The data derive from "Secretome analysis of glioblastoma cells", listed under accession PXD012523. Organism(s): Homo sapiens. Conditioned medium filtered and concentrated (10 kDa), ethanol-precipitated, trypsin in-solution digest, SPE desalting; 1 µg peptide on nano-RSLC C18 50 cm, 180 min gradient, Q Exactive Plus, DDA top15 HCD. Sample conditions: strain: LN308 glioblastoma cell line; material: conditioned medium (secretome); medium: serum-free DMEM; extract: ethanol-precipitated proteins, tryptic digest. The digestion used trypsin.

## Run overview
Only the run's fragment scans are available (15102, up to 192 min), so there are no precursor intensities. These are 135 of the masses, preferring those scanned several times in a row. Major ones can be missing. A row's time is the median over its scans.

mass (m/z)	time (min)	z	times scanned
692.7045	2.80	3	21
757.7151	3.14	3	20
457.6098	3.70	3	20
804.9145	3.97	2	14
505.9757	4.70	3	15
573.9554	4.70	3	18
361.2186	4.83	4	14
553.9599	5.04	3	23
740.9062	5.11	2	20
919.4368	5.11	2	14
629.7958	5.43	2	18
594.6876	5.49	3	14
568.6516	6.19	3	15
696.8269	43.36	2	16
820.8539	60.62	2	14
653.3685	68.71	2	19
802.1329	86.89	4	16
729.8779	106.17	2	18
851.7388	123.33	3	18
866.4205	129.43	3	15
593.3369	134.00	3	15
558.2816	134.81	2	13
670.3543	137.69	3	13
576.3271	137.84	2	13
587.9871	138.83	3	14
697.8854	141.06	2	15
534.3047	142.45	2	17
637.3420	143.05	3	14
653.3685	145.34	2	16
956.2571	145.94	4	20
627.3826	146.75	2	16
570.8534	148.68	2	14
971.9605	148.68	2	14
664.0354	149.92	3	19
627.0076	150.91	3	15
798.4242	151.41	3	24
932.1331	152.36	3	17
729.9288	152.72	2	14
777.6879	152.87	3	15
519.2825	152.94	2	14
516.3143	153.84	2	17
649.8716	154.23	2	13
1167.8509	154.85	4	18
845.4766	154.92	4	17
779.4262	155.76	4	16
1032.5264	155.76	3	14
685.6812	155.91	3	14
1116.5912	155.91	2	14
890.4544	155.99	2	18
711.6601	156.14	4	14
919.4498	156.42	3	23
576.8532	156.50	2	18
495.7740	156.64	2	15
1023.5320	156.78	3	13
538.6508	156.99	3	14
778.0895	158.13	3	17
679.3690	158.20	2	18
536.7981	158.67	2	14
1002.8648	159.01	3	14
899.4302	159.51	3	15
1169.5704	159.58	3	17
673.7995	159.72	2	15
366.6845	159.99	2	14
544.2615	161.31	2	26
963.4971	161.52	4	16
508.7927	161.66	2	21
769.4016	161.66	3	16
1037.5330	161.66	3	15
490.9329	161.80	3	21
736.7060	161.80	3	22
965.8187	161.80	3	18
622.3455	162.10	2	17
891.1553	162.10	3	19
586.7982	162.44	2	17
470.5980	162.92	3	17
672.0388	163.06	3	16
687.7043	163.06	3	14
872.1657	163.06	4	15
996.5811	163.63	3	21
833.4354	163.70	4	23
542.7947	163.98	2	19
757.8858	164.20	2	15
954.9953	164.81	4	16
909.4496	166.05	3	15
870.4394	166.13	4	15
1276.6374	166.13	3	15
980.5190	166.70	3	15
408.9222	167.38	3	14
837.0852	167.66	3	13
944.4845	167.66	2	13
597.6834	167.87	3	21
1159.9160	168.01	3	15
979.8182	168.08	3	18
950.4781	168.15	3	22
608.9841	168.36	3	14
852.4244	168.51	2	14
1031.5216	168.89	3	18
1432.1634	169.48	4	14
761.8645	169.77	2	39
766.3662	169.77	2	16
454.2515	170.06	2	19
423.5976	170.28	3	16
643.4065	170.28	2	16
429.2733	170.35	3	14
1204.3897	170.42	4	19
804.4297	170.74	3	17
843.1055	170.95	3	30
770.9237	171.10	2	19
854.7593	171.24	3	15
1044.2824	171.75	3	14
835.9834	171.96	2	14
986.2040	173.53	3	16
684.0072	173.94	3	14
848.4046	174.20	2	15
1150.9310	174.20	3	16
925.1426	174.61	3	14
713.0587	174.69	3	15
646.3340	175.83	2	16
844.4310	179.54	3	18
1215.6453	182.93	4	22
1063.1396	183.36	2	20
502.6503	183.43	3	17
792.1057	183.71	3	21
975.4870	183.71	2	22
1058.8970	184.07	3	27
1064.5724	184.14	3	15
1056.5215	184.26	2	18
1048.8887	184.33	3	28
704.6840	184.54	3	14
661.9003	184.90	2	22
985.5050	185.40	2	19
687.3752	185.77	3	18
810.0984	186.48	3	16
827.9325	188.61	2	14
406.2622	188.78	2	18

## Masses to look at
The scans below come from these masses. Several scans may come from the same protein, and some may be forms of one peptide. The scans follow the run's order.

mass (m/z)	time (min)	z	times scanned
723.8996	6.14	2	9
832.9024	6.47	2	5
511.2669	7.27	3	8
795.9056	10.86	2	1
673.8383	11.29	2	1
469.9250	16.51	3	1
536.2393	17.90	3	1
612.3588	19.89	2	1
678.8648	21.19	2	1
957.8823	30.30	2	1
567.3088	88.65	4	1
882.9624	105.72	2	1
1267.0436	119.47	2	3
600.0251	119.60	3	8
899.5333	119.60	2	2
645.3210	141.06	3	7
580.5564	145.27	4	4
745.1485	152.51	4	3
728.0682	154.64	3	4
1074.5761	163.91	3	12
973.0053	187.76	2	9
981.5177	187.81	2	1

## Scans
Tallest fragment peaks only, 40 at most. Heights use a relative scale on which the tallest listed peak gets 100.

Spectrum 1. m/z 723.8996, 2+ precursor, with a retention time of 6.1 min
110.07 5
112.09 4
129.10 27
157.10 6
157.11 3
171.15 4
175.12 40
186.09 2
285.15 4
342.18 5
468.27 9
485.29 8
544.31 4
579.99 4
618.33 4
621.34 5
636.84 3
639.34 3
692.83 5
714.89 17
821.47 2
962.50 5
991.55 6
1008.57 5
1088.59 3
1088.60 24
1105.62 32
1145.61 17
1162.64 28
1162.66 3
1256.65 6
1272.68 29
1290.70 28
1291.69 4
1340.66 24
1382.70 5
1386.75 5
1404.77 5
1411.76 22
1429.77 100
ID: GVQGPP[Oxidation]GPAGKPGRR
Posterior probability: 0.40
Could also be: anything else 0.60
From: Collagen alpha-1(V) chain (COL5A1, P20908), if the peptide is right
Fragment assignments:
175.12,y1+
1105.62,y11+
1272.68,b14+
1162.64,y12+
1290.70,y13+
129.10,a2+
1088.60,y11-NH3+
1145.61,y12-NH3+
714.89,precursor-H2O++
468.27,y4-NH3+
485.29,y4+
991.55,y10-NH3+
157.10,b2+
342.18,b4+
1008.57,y10+
962.50,b11+
112.09,R-NH3 immonium
285.15,b3+
157.11,y1-H2O+
636.84,b14++
186.09,int(QG)
821.47,y8-NH3+

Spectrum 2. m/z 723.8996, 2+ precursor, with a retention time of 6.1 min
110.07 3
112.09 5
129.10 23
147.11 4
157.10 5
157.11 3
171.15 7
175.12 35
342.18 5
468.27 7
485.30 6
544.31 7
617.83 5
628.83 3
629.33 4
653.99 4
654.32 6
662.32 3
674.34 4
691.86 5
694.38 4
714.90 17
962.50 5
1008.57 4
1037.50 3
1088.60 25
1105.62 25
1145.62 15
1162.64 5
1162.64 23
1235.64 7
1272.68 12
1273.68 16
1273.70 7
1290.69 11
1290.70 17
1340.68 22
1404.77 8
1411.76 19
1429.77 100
ID: GVQGPP[Oxidation]GPAGKPGRR
Posterior probability: 0.35
Could also be: anything else 0.65
From: Collagen alpha-1(V) chain (COL5A1, P20908), if the peptide is right
Fragment assignments:
175.12,y1+
1088.60,y11-NH3+
1105.62,y11+
129.10,a2+
1162.64,y12+
1290.70,y13+
714.90,precursor-H2O++
1273.68,y13-NH3+
1145.62,y12-NH3+
1272.68,b14+
468.27,y4-NH3+
485.30,y4+
962.50,b11+
112.09,R-NH3 immonium
157.10,b2+
342.18,b4+
1008.57,y10+
157.11,y1-H2O+

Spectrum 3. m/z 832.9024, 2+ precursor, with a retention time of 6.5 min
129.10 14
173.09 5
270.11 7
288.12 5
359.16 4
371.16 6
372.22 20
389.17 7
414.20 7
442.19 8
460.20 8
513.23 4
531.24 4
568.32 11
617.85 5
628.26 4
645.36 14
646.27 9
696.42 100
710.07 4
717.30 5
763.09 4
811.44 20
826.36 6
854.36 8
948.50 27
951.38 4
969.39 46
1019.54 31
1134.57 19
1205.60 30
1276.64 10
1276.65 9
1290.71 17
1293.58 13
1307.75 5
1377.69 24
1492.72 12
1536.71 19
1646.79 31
ID: ATDTAADAHDPARPGAK
Posterior probability: 0.99
From: Alpha-2-macroglobulin (A2M, Q7SIH1, Bos taurus), a common contaminant
Fragment assignments:
696.42,y7+
969.39,b10+
1019.54,y10+
1205.60,y12+
948.50,y9+
1377.69,y14+
372.22,y4+
811.44,y8+
1134.57,y11+
129.10,y1-H2O+
1293.58,b13+
1492.72,y15+
1276.64,y13+
646.27,b7+
460.20,b5+
442.19,b5-H2O+
389.17,b4+
270.11,b3-H2O+
371.16,b4-H2O+
173.09,b2+
717.30,b8+
288.12,b3+
628.26,b7-H2O+
951.38,b10-H2O+
359.16,int(DTAA)
531.24,b6+
513.23,b6-H2O+

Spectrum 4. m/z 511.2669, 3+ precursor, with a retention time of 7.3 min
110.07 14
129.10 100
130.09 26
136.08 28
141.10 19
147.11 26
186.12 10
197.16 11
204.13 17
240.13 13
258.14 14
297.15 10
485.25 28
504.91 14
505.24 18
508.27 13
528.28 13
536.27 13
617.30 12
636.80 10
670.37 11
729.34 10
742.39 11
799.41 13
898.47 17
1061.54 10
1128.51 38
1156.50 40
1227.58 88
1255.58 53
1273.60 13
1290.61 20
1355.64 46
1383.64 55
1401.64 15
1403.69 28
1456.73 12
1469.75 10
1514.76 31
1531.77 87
ID: unassigned

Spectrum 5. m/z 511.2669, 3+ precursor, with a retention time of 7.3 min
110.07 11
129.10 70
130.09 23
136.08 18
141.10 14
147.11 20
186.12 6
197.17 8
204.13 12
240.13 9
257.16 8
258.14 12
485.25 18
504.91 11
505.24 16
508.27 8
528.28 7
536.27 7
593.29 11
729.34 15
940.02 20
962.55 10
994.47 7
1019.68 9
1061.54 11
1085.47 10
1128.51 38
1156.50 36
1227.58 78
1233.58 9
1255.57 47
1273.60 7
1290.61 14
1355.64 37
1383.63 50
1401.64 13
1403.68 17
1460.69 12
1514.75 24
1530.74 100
ID: KINDYVEK[Carbamidomethyl]GSHGK
Posterior probability: 0.25
Could also be: KINDYVE[Carbamidomethyl]KGSHGK 0.15; [Carbamidomethyl]-KINDYVEKGSHGK 0.10; KINDYVEKGSH[Carbamidomethyl]GK 0.10; anything else 0.40
These differ only in where the modification sits.
From: Alpha-1-antiproteinase (SERPINA1, P34955, Bos taurus), a common contaminant, if the peptide is right
Fragment assignments for the first candidate:
129.10,y1-H2O+
130.09,y1-NH3+
147.11,y1+
485.25,y5+
136.08,Y immonium
1403.68,y12+
1290.61,y11+
204.13,y2+
110.07,H immonium
1061.54,y9+
186.12,y2-H2O+

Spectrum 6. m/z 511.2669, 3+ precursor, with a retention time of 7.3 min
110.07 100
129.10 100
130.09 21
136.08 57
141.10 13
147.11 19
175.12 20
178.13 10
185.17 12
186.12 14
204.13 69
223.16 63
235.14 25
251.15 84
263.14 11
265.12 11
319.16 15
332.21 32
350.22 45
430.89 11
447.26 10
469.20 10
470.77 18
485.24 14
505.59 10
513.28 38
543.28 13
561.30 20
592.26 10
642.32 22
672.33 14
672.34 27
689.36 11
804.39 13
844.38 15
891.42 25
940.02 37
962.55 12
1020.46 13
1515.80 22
ID: [Carbamidomethyl]-KINDYVEKGSHGK
Posterior probability: 0.10
Could also be: KINDYVEK[Carbamidomethyl]GSHGK 0.10; K[Carbamidomethyl]INDYVEKGSHGK 0.05; KINDYVEKGSH[Carbamidomethyl]GK 0.05; anything else 0.70
These differ only in where the modification sits.
From: Alpha-1-antiproteinase (SERPINA1, P34955, Bos taurus), a common contaminant, if the peptide is right
Fragment assignments for the first candidate:
110.07,H immonium
129.10,y1-H2O+
204.13,y2+
136.08,Y immonium
130.09,y1-NH3+
147.11,y1+
186.12,b1+
485.24,y5+
141.10,b2-H2O++
505.59,precursor-NH3+++

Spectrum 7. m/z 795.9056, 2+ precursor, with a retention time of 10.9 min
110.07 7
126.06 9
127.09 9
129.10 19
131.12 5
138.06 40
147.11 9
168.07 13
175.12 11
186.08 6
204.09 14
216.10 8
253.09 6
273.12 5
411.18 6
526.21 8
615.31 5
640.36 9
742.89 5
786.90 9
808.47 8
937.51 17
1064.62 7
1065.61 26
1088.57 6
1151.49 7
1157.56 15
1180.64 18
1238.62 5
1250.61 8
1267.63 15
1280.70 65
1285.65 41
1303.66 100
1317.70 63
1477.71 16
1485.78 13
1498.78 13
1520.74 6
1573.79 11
ID: LC[Carbamidomethyl]HDKETYKLQR
Posterior probability: 0.99
From: Integral membrane protein 2B (ITM2B, Q9Y287)
Fragment assignments:
1317.70,y10+
1065.61,y8+
1180.64,y9+
937.51,y7+
1477.71,y11+
1157.56,b9-H2O+
175.12,y1+
786.90,precursor-H2O++
526.21,b4+
808.47,y6+
110.07,H immonium
411.18,b3+

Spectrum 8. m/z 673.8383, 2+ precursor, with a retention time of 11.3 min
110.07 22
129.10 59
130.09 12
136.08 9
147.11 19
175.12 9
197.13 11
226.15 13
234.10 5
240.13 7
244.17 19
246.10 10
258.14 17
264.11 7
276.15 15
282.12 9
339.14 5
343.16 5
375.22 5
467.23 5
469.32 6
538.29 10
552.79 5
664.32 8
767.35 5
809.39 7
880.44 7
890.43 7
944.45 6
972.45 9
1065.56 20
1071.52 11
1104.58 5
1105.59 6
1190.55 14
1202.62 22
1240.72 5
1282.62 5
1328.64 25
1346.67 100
ID: INDYVEKGSHGK
Posterior probability: 0.60
Could also be: NEVVREIC[Carbamidomethyl]AEK 0.10; anything else 0.30
More than one sequence is compatible with the scan.
From: Alpha-1-antiproteinase (SERPINA1, P34955, Bos taurus), a common contaminant, if the peptide is right
Fragment assignments for the first candidate:
1346.67,precursor+
129.10,y1-H2O+
110.07,H immonium
147.11,y1+
130.09,y1-NH3+
136.08,Y immonium
467.23,y5-H2O+
343.16,b3+

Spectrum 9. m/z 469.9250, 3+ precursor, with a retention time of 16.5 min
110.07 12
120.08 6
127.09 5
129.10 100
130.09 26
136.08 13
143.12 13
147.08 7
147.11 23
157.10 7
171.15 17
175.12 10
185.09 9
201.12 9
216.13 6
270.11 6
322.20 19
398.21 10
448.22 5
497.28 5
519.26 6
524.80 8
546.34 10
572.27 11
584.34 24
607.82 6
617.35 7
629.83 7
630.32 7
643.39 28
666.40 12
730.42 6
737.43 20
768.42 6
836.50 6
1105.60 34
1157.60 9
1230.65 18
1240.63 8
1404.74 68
ID: SSKGPDVAYRVTK
Posterior probability: 0.99
From: Collagen alpha-1(V) chain (COL5A1, P20908)
Fragment assignments:
129.10,y1-H2O+
1105.60,y10+
130.09,y1-NH3+
147.11,y1+
737.43,y6+
136.08,Y immonium
666.40,y5+
572.27,b6+
524.80,y9++
617.35,y11++
147.08,a2+
836.50,y7+
270.11,int(GPD)

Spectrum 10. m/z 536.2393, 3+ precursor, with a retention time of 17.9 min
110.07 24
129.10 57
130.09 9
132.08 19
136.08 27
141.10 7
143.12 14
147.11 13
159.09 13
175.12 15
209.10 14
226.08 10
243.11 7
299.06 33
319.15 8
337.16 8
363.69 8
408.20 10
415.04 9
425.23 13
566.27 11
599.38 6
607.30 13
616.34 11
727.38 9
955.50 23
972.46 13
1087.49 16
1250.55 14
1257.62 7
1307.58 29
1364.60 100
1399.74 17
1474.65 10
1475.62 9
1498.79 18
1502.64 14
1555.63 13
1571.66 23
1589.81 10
ID: NQGGYDRYSGGNYR
Posterior probability: 0.99
From: RNA-binding protein 3 (RBM3, P98179)
Fragment assignments:
1364.60,y12+
1307.58,y11+
136.08,Y immonium
1087.49,y9+
175.12,y1+
1250.55,y10+
972.46,y8+
566.27,y5+
1474.65,y13-H2O+
226.08,b2-NH3+
1475.62,y13-NH3+
243.11,b2+

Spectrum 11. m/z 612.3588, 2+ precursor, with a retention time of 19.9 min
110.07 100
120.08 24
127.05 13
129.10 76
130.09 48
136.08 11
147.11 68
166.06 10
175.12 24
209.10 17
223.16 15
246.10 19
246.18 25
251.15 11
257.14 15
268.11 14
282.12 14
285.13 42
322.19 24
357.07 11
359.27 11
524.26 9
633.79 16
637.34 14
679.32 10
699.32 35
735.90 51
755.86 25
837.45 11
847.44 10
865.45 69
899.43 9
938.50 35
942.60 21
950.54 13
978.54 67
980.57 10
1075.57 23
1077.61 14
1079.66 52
ID: GSHGK[Carbamidomethyl]IVELVK
Posterior probability: 0.75
Could also be: anything else 0.25
From: Alpha-1-antiproteinase (SERPINA1, P34955, Bos taurus), a common contaminant, if the peptide is right
Fragment assignments:
110.07,H immonium
129.10,y1-H2O+
865.45,b8+
147.11,y1+
978.54,b9+
1079.66,y9+
130.09,y1-NH3+
246.18,y2+
942.60,y8+
282.12,b3+
1077.61,b10+
637.34,b6+
127.05,b2-H2O+
950.54,a9+
359.27,y3+
847.44,b8-H2O+
524.26,b5+

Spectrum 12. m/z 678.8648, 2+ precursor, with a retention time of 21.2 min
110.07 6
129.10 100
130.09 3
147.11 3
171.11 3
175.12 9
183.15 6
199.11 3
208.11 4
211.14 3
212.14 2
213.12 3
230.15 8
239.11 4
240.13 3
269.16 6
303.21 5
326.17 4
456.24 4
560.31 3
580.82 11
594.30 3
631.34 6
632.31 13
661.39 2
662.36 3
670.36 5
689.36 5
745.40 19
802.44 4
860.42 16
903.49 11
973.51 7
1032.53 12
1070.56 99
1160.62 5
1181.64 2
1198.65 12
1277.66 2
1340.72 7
ID: GTKPIDLGNGQTR
Posterior probability: 0.99
From: Fumarylacetoacetase (FAH, P16930)
Fragment assignments:
1070.56,y10+
745.40,y7+
860.42,y8+
632.31,y6+
1198.65,y11+
175.12,y1+
230.15,int(TK)
973.51,y9+
269.16,b3-H2O+
183.15,int(PI-CO)
326.17,int(PID)
171.11,int(LG)
211.14,int(PI)
212.14,int(TK-H2O)

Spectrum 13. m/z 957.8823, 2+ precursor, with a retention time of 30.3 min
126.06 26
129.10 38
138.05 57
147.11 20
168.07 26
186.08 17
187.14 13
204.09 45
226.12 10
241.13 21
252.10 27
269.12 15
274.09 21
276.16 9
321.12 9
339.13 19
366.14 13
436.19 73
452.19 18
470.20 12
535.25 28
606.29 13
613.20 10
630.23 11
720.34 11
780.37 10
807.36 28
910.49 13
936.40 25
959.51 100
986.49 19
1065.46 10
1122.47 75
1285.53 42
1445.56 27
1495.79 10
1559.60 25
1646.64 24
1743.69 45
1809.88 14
ID: [Carbamidomethyl]-NPSNC[Carbamidomethyl]YGEESNAVC[Carbamidomethyl]EK
Posterior probability: 0.50
Could also be: anything else 0.50
From: Alpha-2-macroglobulin (A2M, Q7SIH1, Bos taurus), a common contaminant, if the peptide is right
Fragment assignments:
1122.47,y10+
436.19,y3+
1743.69,y15+
1285.53,y11+
129.10,y1-H2O+
535.25,y4+
807.36,y7+
252.10,b2-NH3+
1445.56,y12+
1559.60,y13+
936.40,y8+
1646.64,y14+
241.13,a2+
147.11,y1+
339.13,b3-NH3+
452.19,b4-H2O+
269.12,b2+
606.29,y5+
470.20,b4+
720.34,y6+
630.23,b5+
613.20,b5-NH3+
1065.46,y9+
276.16,y2+

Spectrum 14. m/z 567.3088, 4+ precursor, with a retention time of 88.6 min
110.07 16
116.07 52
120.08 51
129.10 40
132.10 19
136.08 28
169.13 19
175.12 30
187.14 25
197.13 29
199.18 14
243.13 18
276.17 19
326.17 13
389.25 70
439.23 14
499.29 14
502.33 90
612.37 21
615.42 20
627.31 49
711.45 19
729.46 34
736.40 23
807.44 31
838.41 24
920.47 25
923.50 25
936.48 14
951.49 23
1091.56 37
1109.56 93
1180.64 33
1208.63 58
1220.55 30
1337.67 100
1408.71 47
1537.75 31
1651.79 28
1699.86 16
ID: RWFHPNITGVEAENLLLTR
Posterior probability: 0.99
From: Tyrosine-protein phosphatase non-receptor type 11 (PTPN11, Q06124)
Fragment assignments:
1337.67,b11+
1109.56,b9+
502.33,y4+
389.25,y3+
1208.63,b10+
120.08,F immonium
627.31,b4+
1408.71,b12+
1091.56,b9-H2O+
729.46,y6+
1180.64,a10+
1537.75,b13+
175.12,y1+
1651.79,b14+
923.50,a7+
838.41,b6+
951.49,b7+
615.42,y5+
276.17,y2+
711.45,y6-H2O+
110.07,H immonium

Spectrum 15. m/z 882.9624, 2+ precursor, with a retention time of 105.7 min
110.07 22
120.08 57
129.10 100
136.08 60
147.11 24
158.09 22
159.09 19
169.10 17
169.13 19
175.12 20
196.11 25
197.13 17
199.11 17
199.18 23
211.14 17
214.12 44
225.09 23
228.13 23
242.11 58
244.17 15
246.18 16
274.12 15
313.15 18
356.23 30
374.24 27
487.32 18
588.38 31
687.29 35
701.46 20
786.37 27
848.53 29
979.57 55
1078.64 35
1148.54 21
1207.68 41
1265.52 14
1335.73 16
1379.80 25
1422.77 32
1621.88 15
ID: [Carbamidomethyl]-SPTSQEVMFLTIQVK
Posterior probability: 0.60
Could also be: anything else 0.40
From: Alpha-2-macroglobulin (A2M, Q7SIH1, Bos taurus), a common contaminant, if the peptide is right
Fragment assignments:
129.10,y1-H2O+
242.11,b2+
120.08,F immonium
979.57,y8+
214.12,a2+
1207.68,y10+
1078.64,y9+
687.29,b6+
1422.77,y12+
588.38,y5+
356.23,y3-H2O+
848.53,y7+
786.37,b7+
374.24,y3+
147.11,y1+
228.13,int(QV)
701.46,y6+
487.32,y4+
199.11,int(PT)
246.18,y2+
1335.73,y11+

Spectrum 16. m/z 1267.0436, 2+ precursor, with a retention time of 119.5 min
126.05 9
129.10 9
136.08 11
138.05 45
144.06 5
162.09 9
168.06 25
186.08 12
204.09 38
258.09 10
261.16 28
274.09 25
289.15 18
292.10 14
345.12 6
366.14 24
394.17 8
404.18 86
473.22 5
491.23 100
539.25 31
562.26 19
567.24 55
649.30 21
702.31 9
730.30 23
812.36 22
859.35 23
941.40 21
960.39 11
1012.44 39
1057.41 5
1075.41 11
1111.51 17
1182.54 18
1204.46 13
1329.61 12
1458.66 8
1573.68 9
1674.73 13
ID: [Delta:H(2)C(2)]-VYDYYETDEFAVAEYSAPC[Carbamidomethyl]SK
Posterior probability: 0.90
From: Alpha-2-macroglobulin (A2M, Q7SIH1, Bos taurus), a common contaminant
Fragment assignments:
491.23,y4+
404.18,b3+
567.24,b4+
1012.44,y9+
539.25,a4+
261.16,a2+
730.30,b5+
859.35,b6+
812.36,y7+
941.40,y8+
649.30,y6+
562.26,y5+
289.15,b2+
1182.54,y11+
1111.51,y10+
1204.46,b9+
1674.73,y15+
1329.61,y12+
960.39,b7+
136.08,Y immonium
1075.41,b8+
258.09,int(PC[Carbamidomethyl])
702.31,a5+
129.10,y1-H2O+
1573.68,y14+
394.17,y3+
1458.66,y13+
345.12,int(PC[Carbamidomethyl]S)
473.22,y4-H2O+
1057.41,b8-H2O+

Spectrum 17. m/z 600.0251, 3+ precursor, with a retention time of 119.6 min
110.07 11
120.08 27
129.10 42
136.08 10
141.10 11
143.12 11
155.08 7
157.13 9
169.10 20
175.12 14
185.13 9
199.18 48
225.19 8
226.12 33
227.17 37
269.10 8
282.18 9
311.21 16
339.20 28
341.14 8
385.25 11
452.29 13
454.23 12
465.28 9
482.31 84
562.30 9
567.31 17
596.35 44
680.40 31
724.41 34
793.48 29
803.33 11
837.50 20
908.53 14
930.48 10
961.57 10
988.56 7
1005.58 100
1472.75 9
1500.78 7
ID: ILLDPGALPALQNPPIR
Posterior probability: 0.99
From: Transforming growth factor beta receptor type 3 (TGFBR3, Q03167)
Fragment assignments:
1005.58,y9+
482.31,y4+
199.18,a2+
596.35,y5+
227.17,b2+
724.41,y6+
226.12,int(PGA)
680.40,b7+
793.48,b8+
339.20,int(PGAL)
169.10,int(PA)
837.50,y7+
908.53,y8+
175.12,y1+
385.25,y3+
141.10,int(PA-CO)
961.57,b10+
157.13,int(AL-CO)
465.28,y4-NH3+
282.18,int(ALP)
185.13,int(AL)
341.14,int(DPGA)
155.08,int(PG)
988.56,y9-NH3+

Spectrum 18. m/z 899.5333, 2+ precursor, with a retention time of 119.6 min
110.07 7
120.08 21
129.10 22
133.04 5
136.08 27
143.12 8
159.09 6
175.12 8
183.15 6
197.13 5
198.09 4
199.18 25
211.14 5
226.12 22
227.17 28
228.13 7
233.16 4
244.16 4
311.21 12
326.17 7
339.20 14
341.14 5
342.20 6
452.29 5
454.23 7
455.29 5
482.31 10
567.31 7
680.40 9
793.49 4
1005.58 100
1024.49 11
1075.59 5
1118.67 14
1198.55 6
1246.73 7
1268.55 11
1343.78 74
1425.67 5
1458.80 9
Same neutral mass as scan 17, at another charge and at about the same time. Shared peaks include that scan's b2+, b7+, b8+, y1+, y4+ and y9+.
ID: ILLDPGALPALQNPPIR
Posterior probability: 0.99
From: Transforming growth factor beta receptor type 3 (TGFBR3, Q03167)
Fragment assignments:
1005.58,y9+
1343.78,y13+
227.17,b2+
199.18,a2+
226.12,int(PGA)
339.20,int(PGAL)
1118.67,y10+
482.31,y4+
1458.80,y14+
680.40,b7+
175.12,y1+
1246.73,y12+
326.17,int(LDP)
342.20,int(LLD)
183.15,int(LP-CO)
211.14,int(LP)
341.14,int(DPGA)
455.29,b4+
793.49,b8+

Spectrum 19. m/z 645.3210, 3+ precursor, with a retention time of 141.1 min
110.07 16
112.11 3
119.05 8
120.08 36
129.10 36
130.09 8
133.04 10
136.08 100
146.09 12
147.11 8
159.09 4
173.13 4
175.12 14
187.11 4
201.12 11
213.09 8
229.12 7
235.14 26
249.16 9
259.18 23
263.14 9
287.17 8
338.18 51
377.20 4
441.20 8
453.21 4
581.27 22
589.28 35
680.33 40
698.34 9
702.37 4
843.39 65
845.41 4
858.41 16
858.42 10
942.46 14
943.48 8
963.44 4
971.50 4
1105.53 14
ID: ETDLASVIYVYVQDYR
Posterior probability: 0.99
From: Vascular endothelial growth factor receptor 2 (KDR, P35968)
Fragment assignments:
136.08,Y immonium
843.39,y6+
338.18,y2+
680.33,y5+
235.14,int(YV-CO)
581.27,y4+
175.12,y1+
1105.53,y8+
942.46,y7+
201.12,int(DL-CO)
263.14,int(YV)
698.34,b7-H2O+
441.20,b4-H2O+
213.09,b2-H2O+
229.12,int(DL)
187.11,int(SV)
453.21,y3+

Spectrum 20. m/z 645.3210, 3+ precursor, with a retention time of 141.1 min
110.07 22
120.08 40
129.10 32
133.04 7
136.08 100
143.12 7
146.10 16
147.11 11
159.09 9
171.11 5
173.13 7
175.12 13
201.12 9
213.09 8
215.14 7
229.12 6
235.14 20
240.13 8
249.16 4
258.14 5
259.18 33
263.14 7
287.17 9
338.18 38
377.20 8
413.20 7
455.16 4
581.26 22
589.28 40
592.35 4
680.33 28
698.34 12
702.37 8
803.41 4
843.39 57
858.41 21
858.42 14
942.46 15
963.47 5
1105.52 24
The same precursor as scan 19 and at about the same time. Shared peaks include scan 19's y1+, y2+, y4+, y5+, y6+, y7+ and y8+.
ID: ETDLASVIYVYVQDYR
Posterior probability: 0.90
From: Vascular endothelial growth factor receptor 2 (KDR, P35968)
Fragment assignments:
136.08,Y immonium
843.39,y6+
338.18,y2+
680.33,y5+
1105.52,y8+
581.26,y4+
235.14,int(YV-CO)
942.46,y7+
175.12,y1+
698.34,b7-H2O+
201.12,int(DL-CO)
213.09,b2-H2O+
240.13,int(ASV-H2O)
263.14,int(YV)
413.20,y6-H2O++
229.12,int(DL)
258.14,int(ASV)

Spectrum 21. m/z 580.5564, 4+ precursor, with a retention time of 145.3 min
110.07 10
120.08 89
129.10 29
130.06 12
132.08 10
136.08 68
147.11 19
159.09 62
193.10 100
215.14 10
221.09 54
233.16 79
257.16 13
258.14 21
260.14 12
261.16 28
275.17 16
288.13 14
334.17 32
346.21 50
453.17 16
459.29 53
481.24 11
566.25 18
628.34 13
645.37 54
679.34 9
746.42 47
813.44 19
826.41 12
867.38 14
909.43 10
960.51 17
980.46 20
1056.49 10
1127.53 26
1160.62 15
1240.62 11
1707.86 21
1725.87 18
ID: GYIFIDEAHITEALTWLAQK
Posterior probability: 0.99
From: Alpha-2-macroglobulin (A2M, Q7SIH1, Bos taurus), a common contaminant
Fragment assignments:
193.10,a2+
120.08,F immonium
233.16,int(IF-CO)
136.08,Y immonium
159.09,W immonium
645.37,y5+
221.09,b2+
459.29,y4+
346.21,y3+
746.42,y6+
334.17,b3+
129.10,y1-H2O+
261.16,int(IF)
1707.86,y15-H2O+
258.14,y2-NH3+
147.11,y1+
1725.87,y15+
453.17,int(DEAH)
275.17,y2+
1160.62,y10+
288.13,int(TW)
257.16,y2-H2O+
628.34,y5-NH3+
260.14,int(TW-CO)
481.24,b4+
110.07,H immonium
909.43,b8+
215.14,int(IT)

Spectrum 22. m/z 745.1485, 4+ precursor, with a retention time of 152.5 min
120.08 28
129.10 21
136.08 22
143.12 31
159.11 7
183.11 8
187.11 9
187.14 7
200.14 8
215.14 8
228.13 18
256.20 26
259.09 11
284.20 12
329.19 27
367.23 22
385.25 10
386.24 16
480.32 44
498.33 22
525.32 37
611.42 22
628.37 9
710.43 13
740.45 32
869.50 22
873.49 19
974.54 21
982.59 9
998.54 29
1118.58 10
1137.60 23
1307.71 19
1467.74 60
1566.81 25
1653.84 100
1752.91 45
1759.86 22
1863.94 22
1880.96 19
ID: [Carbamidomethyl]-IITILEEEVQVSVC[Carbamidomethyl]GLYTYGKPVPGR
Posterior probability: 0.75
Could also be: anything else 0.25
From: Alpha-2-macroglobulin (A2M, Q7SIH1, Bos taurus), a common contaminant, if the peptide is right
Fragment assignments:
1653.84,y15+
1467.74,y13+
1752.91,y16+
480.32,b4-H2O+
525.32,y5+
740.45,b6+
143.12,a1+
998.54,b8+
329.19,y3+
256.20,a2+
1566.81,y14+
1137.60,y10+
869.50,b7+
136.08,Y immonium
1863.94,y17-NH3+
367.23,b3-H2O+
611.42,b5+
498.33,b4+
974.54,y9+
1307.71,y12+
1880.96,y17+
873.49,y8+
228.13,int(VQ)
710.43,y7+
284.20,b2+
259.09,int(EE)
385.25,b3+
187.11,int(VS)
200.14,int(VQ-CO)
215.14,int(IT)
159.11,int(VS-CO)
187.14,int(IT-CO)

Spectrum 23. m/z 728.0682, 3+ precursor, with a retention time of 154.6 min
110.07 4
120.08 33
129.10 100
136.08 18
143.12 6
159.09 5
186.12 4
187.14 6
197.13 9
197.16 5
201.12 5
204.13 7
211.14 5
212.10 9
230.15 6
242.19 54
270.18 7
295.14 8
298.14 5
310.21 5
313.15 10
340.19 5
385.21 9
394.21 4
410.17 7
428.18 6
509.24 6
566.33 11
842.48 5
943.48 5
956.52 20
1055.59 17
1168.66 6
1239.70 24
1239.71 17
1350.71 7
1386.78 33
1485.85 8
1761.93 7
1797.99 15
ID: [Carbamidomethyl]-VLDPNTVFALVNYISFKGK
Posterior probability: 0.70
Could also be: anything else 0.30
From: Alpha-1-antiproteinase (SERPINA1, P34955, Bos taurus), a common contaminant, if the peptide is right
Fragment assignments:
129.10,a1+
242.19,a2+
1386.78,y12+
120.08,F immonium
956.52,y8+
136.08,Y immonium
1239.71,y11+
1055.59,y9+
1797.99,y16+
566.33,y5+
313.15,int(PNT)
212.10,int(PN)
385.21,b3+
295.14,int(PNT-H2O)
1485.85,y13+
270.18,b2+
204.13,y2+
428.18,int(DPNT)
943.48,b8+
201.12,int(TV)
842.48,y7+
186.12,y2-H2O+

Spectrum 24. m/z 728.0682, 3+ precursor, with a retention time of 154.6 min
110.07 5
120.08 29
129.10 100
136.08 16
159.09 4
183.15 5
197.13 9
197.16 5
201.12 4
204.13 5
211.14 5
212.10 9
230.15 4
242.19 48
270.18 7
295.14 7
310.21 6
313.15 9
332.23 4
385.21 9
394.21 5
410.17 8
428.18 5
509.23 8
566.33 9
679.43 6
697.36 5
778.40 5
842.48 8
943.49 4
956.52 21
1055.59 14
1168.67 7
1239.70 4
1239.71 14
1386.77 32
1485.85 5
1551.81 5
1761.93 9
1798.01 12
ID: [Carbamidomethyl]-VLDPNTVFALVNYISFKGK
Posterior probability: 0.70
Could also be: anything else 0.30
From: Alpha-1-antiproteinase (SERPINA1, P34955, Bos taurus), a common contaminant, if the peptide is right
Fragment assignments:
129.10,a1+
242.19,a2+
1386.77,y12+
120.08,F immonium
956.52,y8+
136.08,Y immonium
1055.59,y9+
1239.71,y11+
1798.01,y16+
566.33,y5+
385.21,b3+
313.15,int(PNT)
212.10,int(PN)
842.48,y7+
1168.67,y10+
270.18,b2+
295.14,int(PNT-H2O)
428.18,int(DPNT)
204.13,y2+
1485.85,y13+
697.36,b6+
778.40,b7-H2O+
943.49,b8+
201.12,int(TV)
332.23,y3+

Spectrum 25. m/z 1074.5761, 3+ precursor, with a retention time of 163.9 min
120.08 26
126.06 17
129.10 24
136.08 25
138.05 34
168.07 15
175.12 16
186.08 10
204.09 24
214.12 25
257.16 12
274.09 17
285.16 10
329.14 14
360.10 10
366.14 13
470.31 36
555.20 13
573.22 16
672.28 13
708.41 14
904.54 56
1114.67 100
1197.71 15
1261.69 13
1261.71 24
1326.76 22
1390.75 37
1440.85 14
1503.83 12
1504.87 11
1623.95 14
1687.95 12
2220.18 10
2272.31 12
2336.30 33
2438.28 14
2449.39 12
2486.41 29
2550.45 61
ID: GGVDDEVTLSAYITIALLEM[Oxidation]PLPVTHPVVR
Posterior probability: 0.99
From: Alpha-2-macroglobulin (A2M, Q7SIH1, Bos taurus), a common contaminant
Fragment assignments:
1114.67,y10+
2550.45,y23+
904.54,y8+
1390.75,y12+
470.31,y4+
2336.30,y21+
136.08,Y immonium
214.12,b3+
1261.71,y11+
1326.76,y12-CH4SO+
573.22,b6+
175.12,y1+
1197.71,y11-CH4SO+
329.14,b4+
708.41,y6+
1623.95,y15-CH4SO+
555.20,b6-H2O+
672.28,b7+
1503.83,y13+
1687.95,y15+
257.16,y2-NH3+
2272.31,y21-CH4SO+
2449.39,y22+
360.10,int(DDE)

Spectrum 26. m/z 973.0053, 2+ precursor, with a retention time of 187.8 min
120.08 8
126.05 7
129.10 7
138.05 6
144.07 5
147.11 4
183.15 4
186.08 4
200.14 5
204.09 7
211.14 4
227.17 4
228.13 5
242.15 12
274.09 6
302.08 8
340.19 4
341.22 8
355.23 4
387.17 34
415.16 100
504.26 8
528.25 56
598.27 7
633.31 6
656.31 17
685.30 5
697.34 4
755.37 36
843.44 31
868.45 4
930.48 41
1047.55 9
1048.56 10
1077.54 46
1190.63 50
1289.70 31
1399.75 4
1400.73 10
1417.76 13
ID: C[Pyro-carbamidomethyl]SALLQVIFSPLEEEVK
Posterior probability: 0.70
Could also be: anything else 0.30
From: Guanylate-binding protein 1 (GBP1, P32455) (or a close relative), if the peptide is right
Fragment assignments:
415.16,b4+
528.25,b5+
1190.63,y10+
1077.54,y9+
930.48,y8+
755.37,b7+
387.17,a4+
1289.70,y11+
843.44,y7+
656.31,b6+
1417.76,y12+
242.15,int(LQ)
1400.73,y12-NH3+
341.22,int(LQV)
302.08,b3+
504.26,y4+
120.08,F immonium
598.27,int(PLEEE)
129.10,y1-H2O+
633.31,y5+
228.13,int(QV)
200.14,int(QV-CO)
147.11,y1+
340.19,int(PLE)
355.23,int(LLQ)
183.15,int(PL-CO)
1399.75,y12-H2O+
697.34,int(PLEEEV)
227.17,int(LL)
211.14,int(PL)
868.45,b8+

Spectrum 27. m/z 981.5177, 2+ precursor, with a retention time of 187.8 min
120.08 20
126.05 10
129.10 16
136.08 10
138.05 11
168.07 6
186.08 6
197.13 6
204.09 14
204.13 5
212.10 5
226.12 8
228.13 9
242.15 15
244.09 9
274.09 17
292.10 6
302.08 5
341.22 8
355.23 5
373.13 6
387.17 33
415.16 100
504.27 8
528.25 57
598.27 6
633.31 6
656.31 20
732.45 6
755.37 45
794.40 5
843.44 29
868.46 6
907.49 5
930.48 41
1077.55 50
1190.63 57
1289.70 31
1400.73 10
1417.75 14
ID: C[Carbamidomethyl]SALLQVIFSPLEEEVK
Posterior probability: 0.99
From: Guanylate-binding protein 1 (GBP1, P32455) (or a close relative)
Fragment assignments:
1190.63,y10+
1077.55,y9+
755.37,b7-NH3+
930.48,y8+
1289.70,y11+
843.44,y7+
120.08,F immonium
656.31,b6-NH3+
129.10,y1-H2O+
242.15,int(LQ)
1417.75,y12+
1400.73,y12-NH3+
228.13,int(QV)
341.22,int(LQV)
504.27,y4+
598.27,int(PLEEE)
868.46,b8-NH3+
633.31,y5+
355.23,int(LLQ)

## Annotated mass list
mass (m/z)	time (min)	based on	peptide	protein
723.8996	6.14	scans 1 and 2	GVQGPP[Oxidation]GPAGKPGRR (only a guess)	COL5A1, if the peptide is right
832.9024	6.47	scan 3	ATDTAADAHDPARPGAK	A2M of Bos taurus, a contaminant
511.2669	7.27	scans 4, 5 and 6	KINDYVEK[Carbamidomethyl]GSHGK (only a guess)	SERPINA1 of Bos taurus, a contaminant, if the peptide is right
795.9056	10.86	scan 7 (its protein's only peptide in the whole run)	LC[Carbamidomethyl]HDKETYKLQR	ITM2B (rests on one peptide)
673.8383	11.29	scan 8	INDYVEKGSHGK (uncertain)	SERPINA1 of Bos taurus, a contaminant, if the peptide is right
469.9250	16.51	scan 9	SSKGPDVAYRVTK	COL5A1
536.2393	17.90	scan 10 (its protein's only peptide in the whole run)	NQGGYDRYSGGNYR	RBM3 (rests on one peptide)
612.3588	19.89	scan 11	GSHGK[Carbamidomethyl]IVELVK (uncertain)	SERPINA1 of Bos taurus, a contaminant, if the peptide is right
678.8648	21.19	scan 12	GTKPIDLGNGQTR	FAH
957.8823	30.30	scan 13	[Carbamidomethyl]-NPSNC[Carbamidomethyl]YGEESNAVC[Carbamidomethyl]EK (uncertain)	A2M of Bos taurus, a contaminant, if the peptide is right
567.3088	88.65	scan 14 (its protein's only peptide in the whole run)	RWFHPNITGVEAENLLLTR	PTPN11 (rests on one peptide)
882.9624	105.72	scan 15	[Carbamidomethyl]-SPTSQEVMFLTIQVK (uncertain)	A2M of Bos taurus, a contaminant, if the peptide is right
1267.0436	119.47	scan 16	[Delta:H(2)C(2)]-VYDYYETDEFAVAEYSAPC[Carbamidomethyl]SK	A2M of Bos taurus, a contaminant
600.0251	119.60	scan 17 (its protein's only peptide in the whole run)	ILLDPGALPALQNPPIR	TGFBR3 (rests on one peptide)
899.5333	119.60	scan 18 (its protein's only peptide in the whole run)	ILLDPGALPALQNPPIR	TGFBR3 (rests on one peptide)
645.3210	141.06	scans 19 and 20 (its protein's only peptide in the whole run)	ETDLASVIYVYVQDYR	KDR (rests on one peptide)
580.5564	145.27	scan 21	GYIFIDEAHITEALTWLAQK	A2M of Bos taurus, a contaminant
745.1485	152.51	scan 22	[Carbamidomethyl]-IITILEEEVQVSVC[Carbamidomethyl]GLYTYGKPVPGR (uncertain)	A2M of Bos taurus, a contaminant, if the peptide is right
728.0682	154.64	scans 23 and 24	[Carbamidomethyl]-VLDPNTVFALVNYISFKGK (uncertain)	SERPINA1 of Bos taurus, a contaminant, if the peptide is right
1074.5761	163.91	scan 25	GGVDDEVTLSAYITIALLEM[Oxidation]PLPVTHPVVR	A2M of Bos taurus, a contaminant
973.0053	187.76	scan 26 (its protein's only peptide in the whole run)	C[Pyro-carbamidomethyl]SALLQVIFSPLEEEVK (uncertain)	GBP1 (or a close relative), if the peptide is right (rests on one peptide)
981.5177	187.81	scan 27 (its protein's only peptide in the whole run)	C[Carbamidomethyl]SALLQVIFSPLEEEVK	GBP1 (or a close relative) (rests on one peptide)

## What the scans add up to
- Scans 3, 16, 21 and 25: 4 peptides of Alpha-2-macroglobulin (A2M, Q7SIH1, Bos taurus), a common contaminant. These scans cover residues 947-963, 1091-1110, 1130-1159 and 1485-1505 of its 1510 residues. Scans 13, 15 and 22 may belong here too.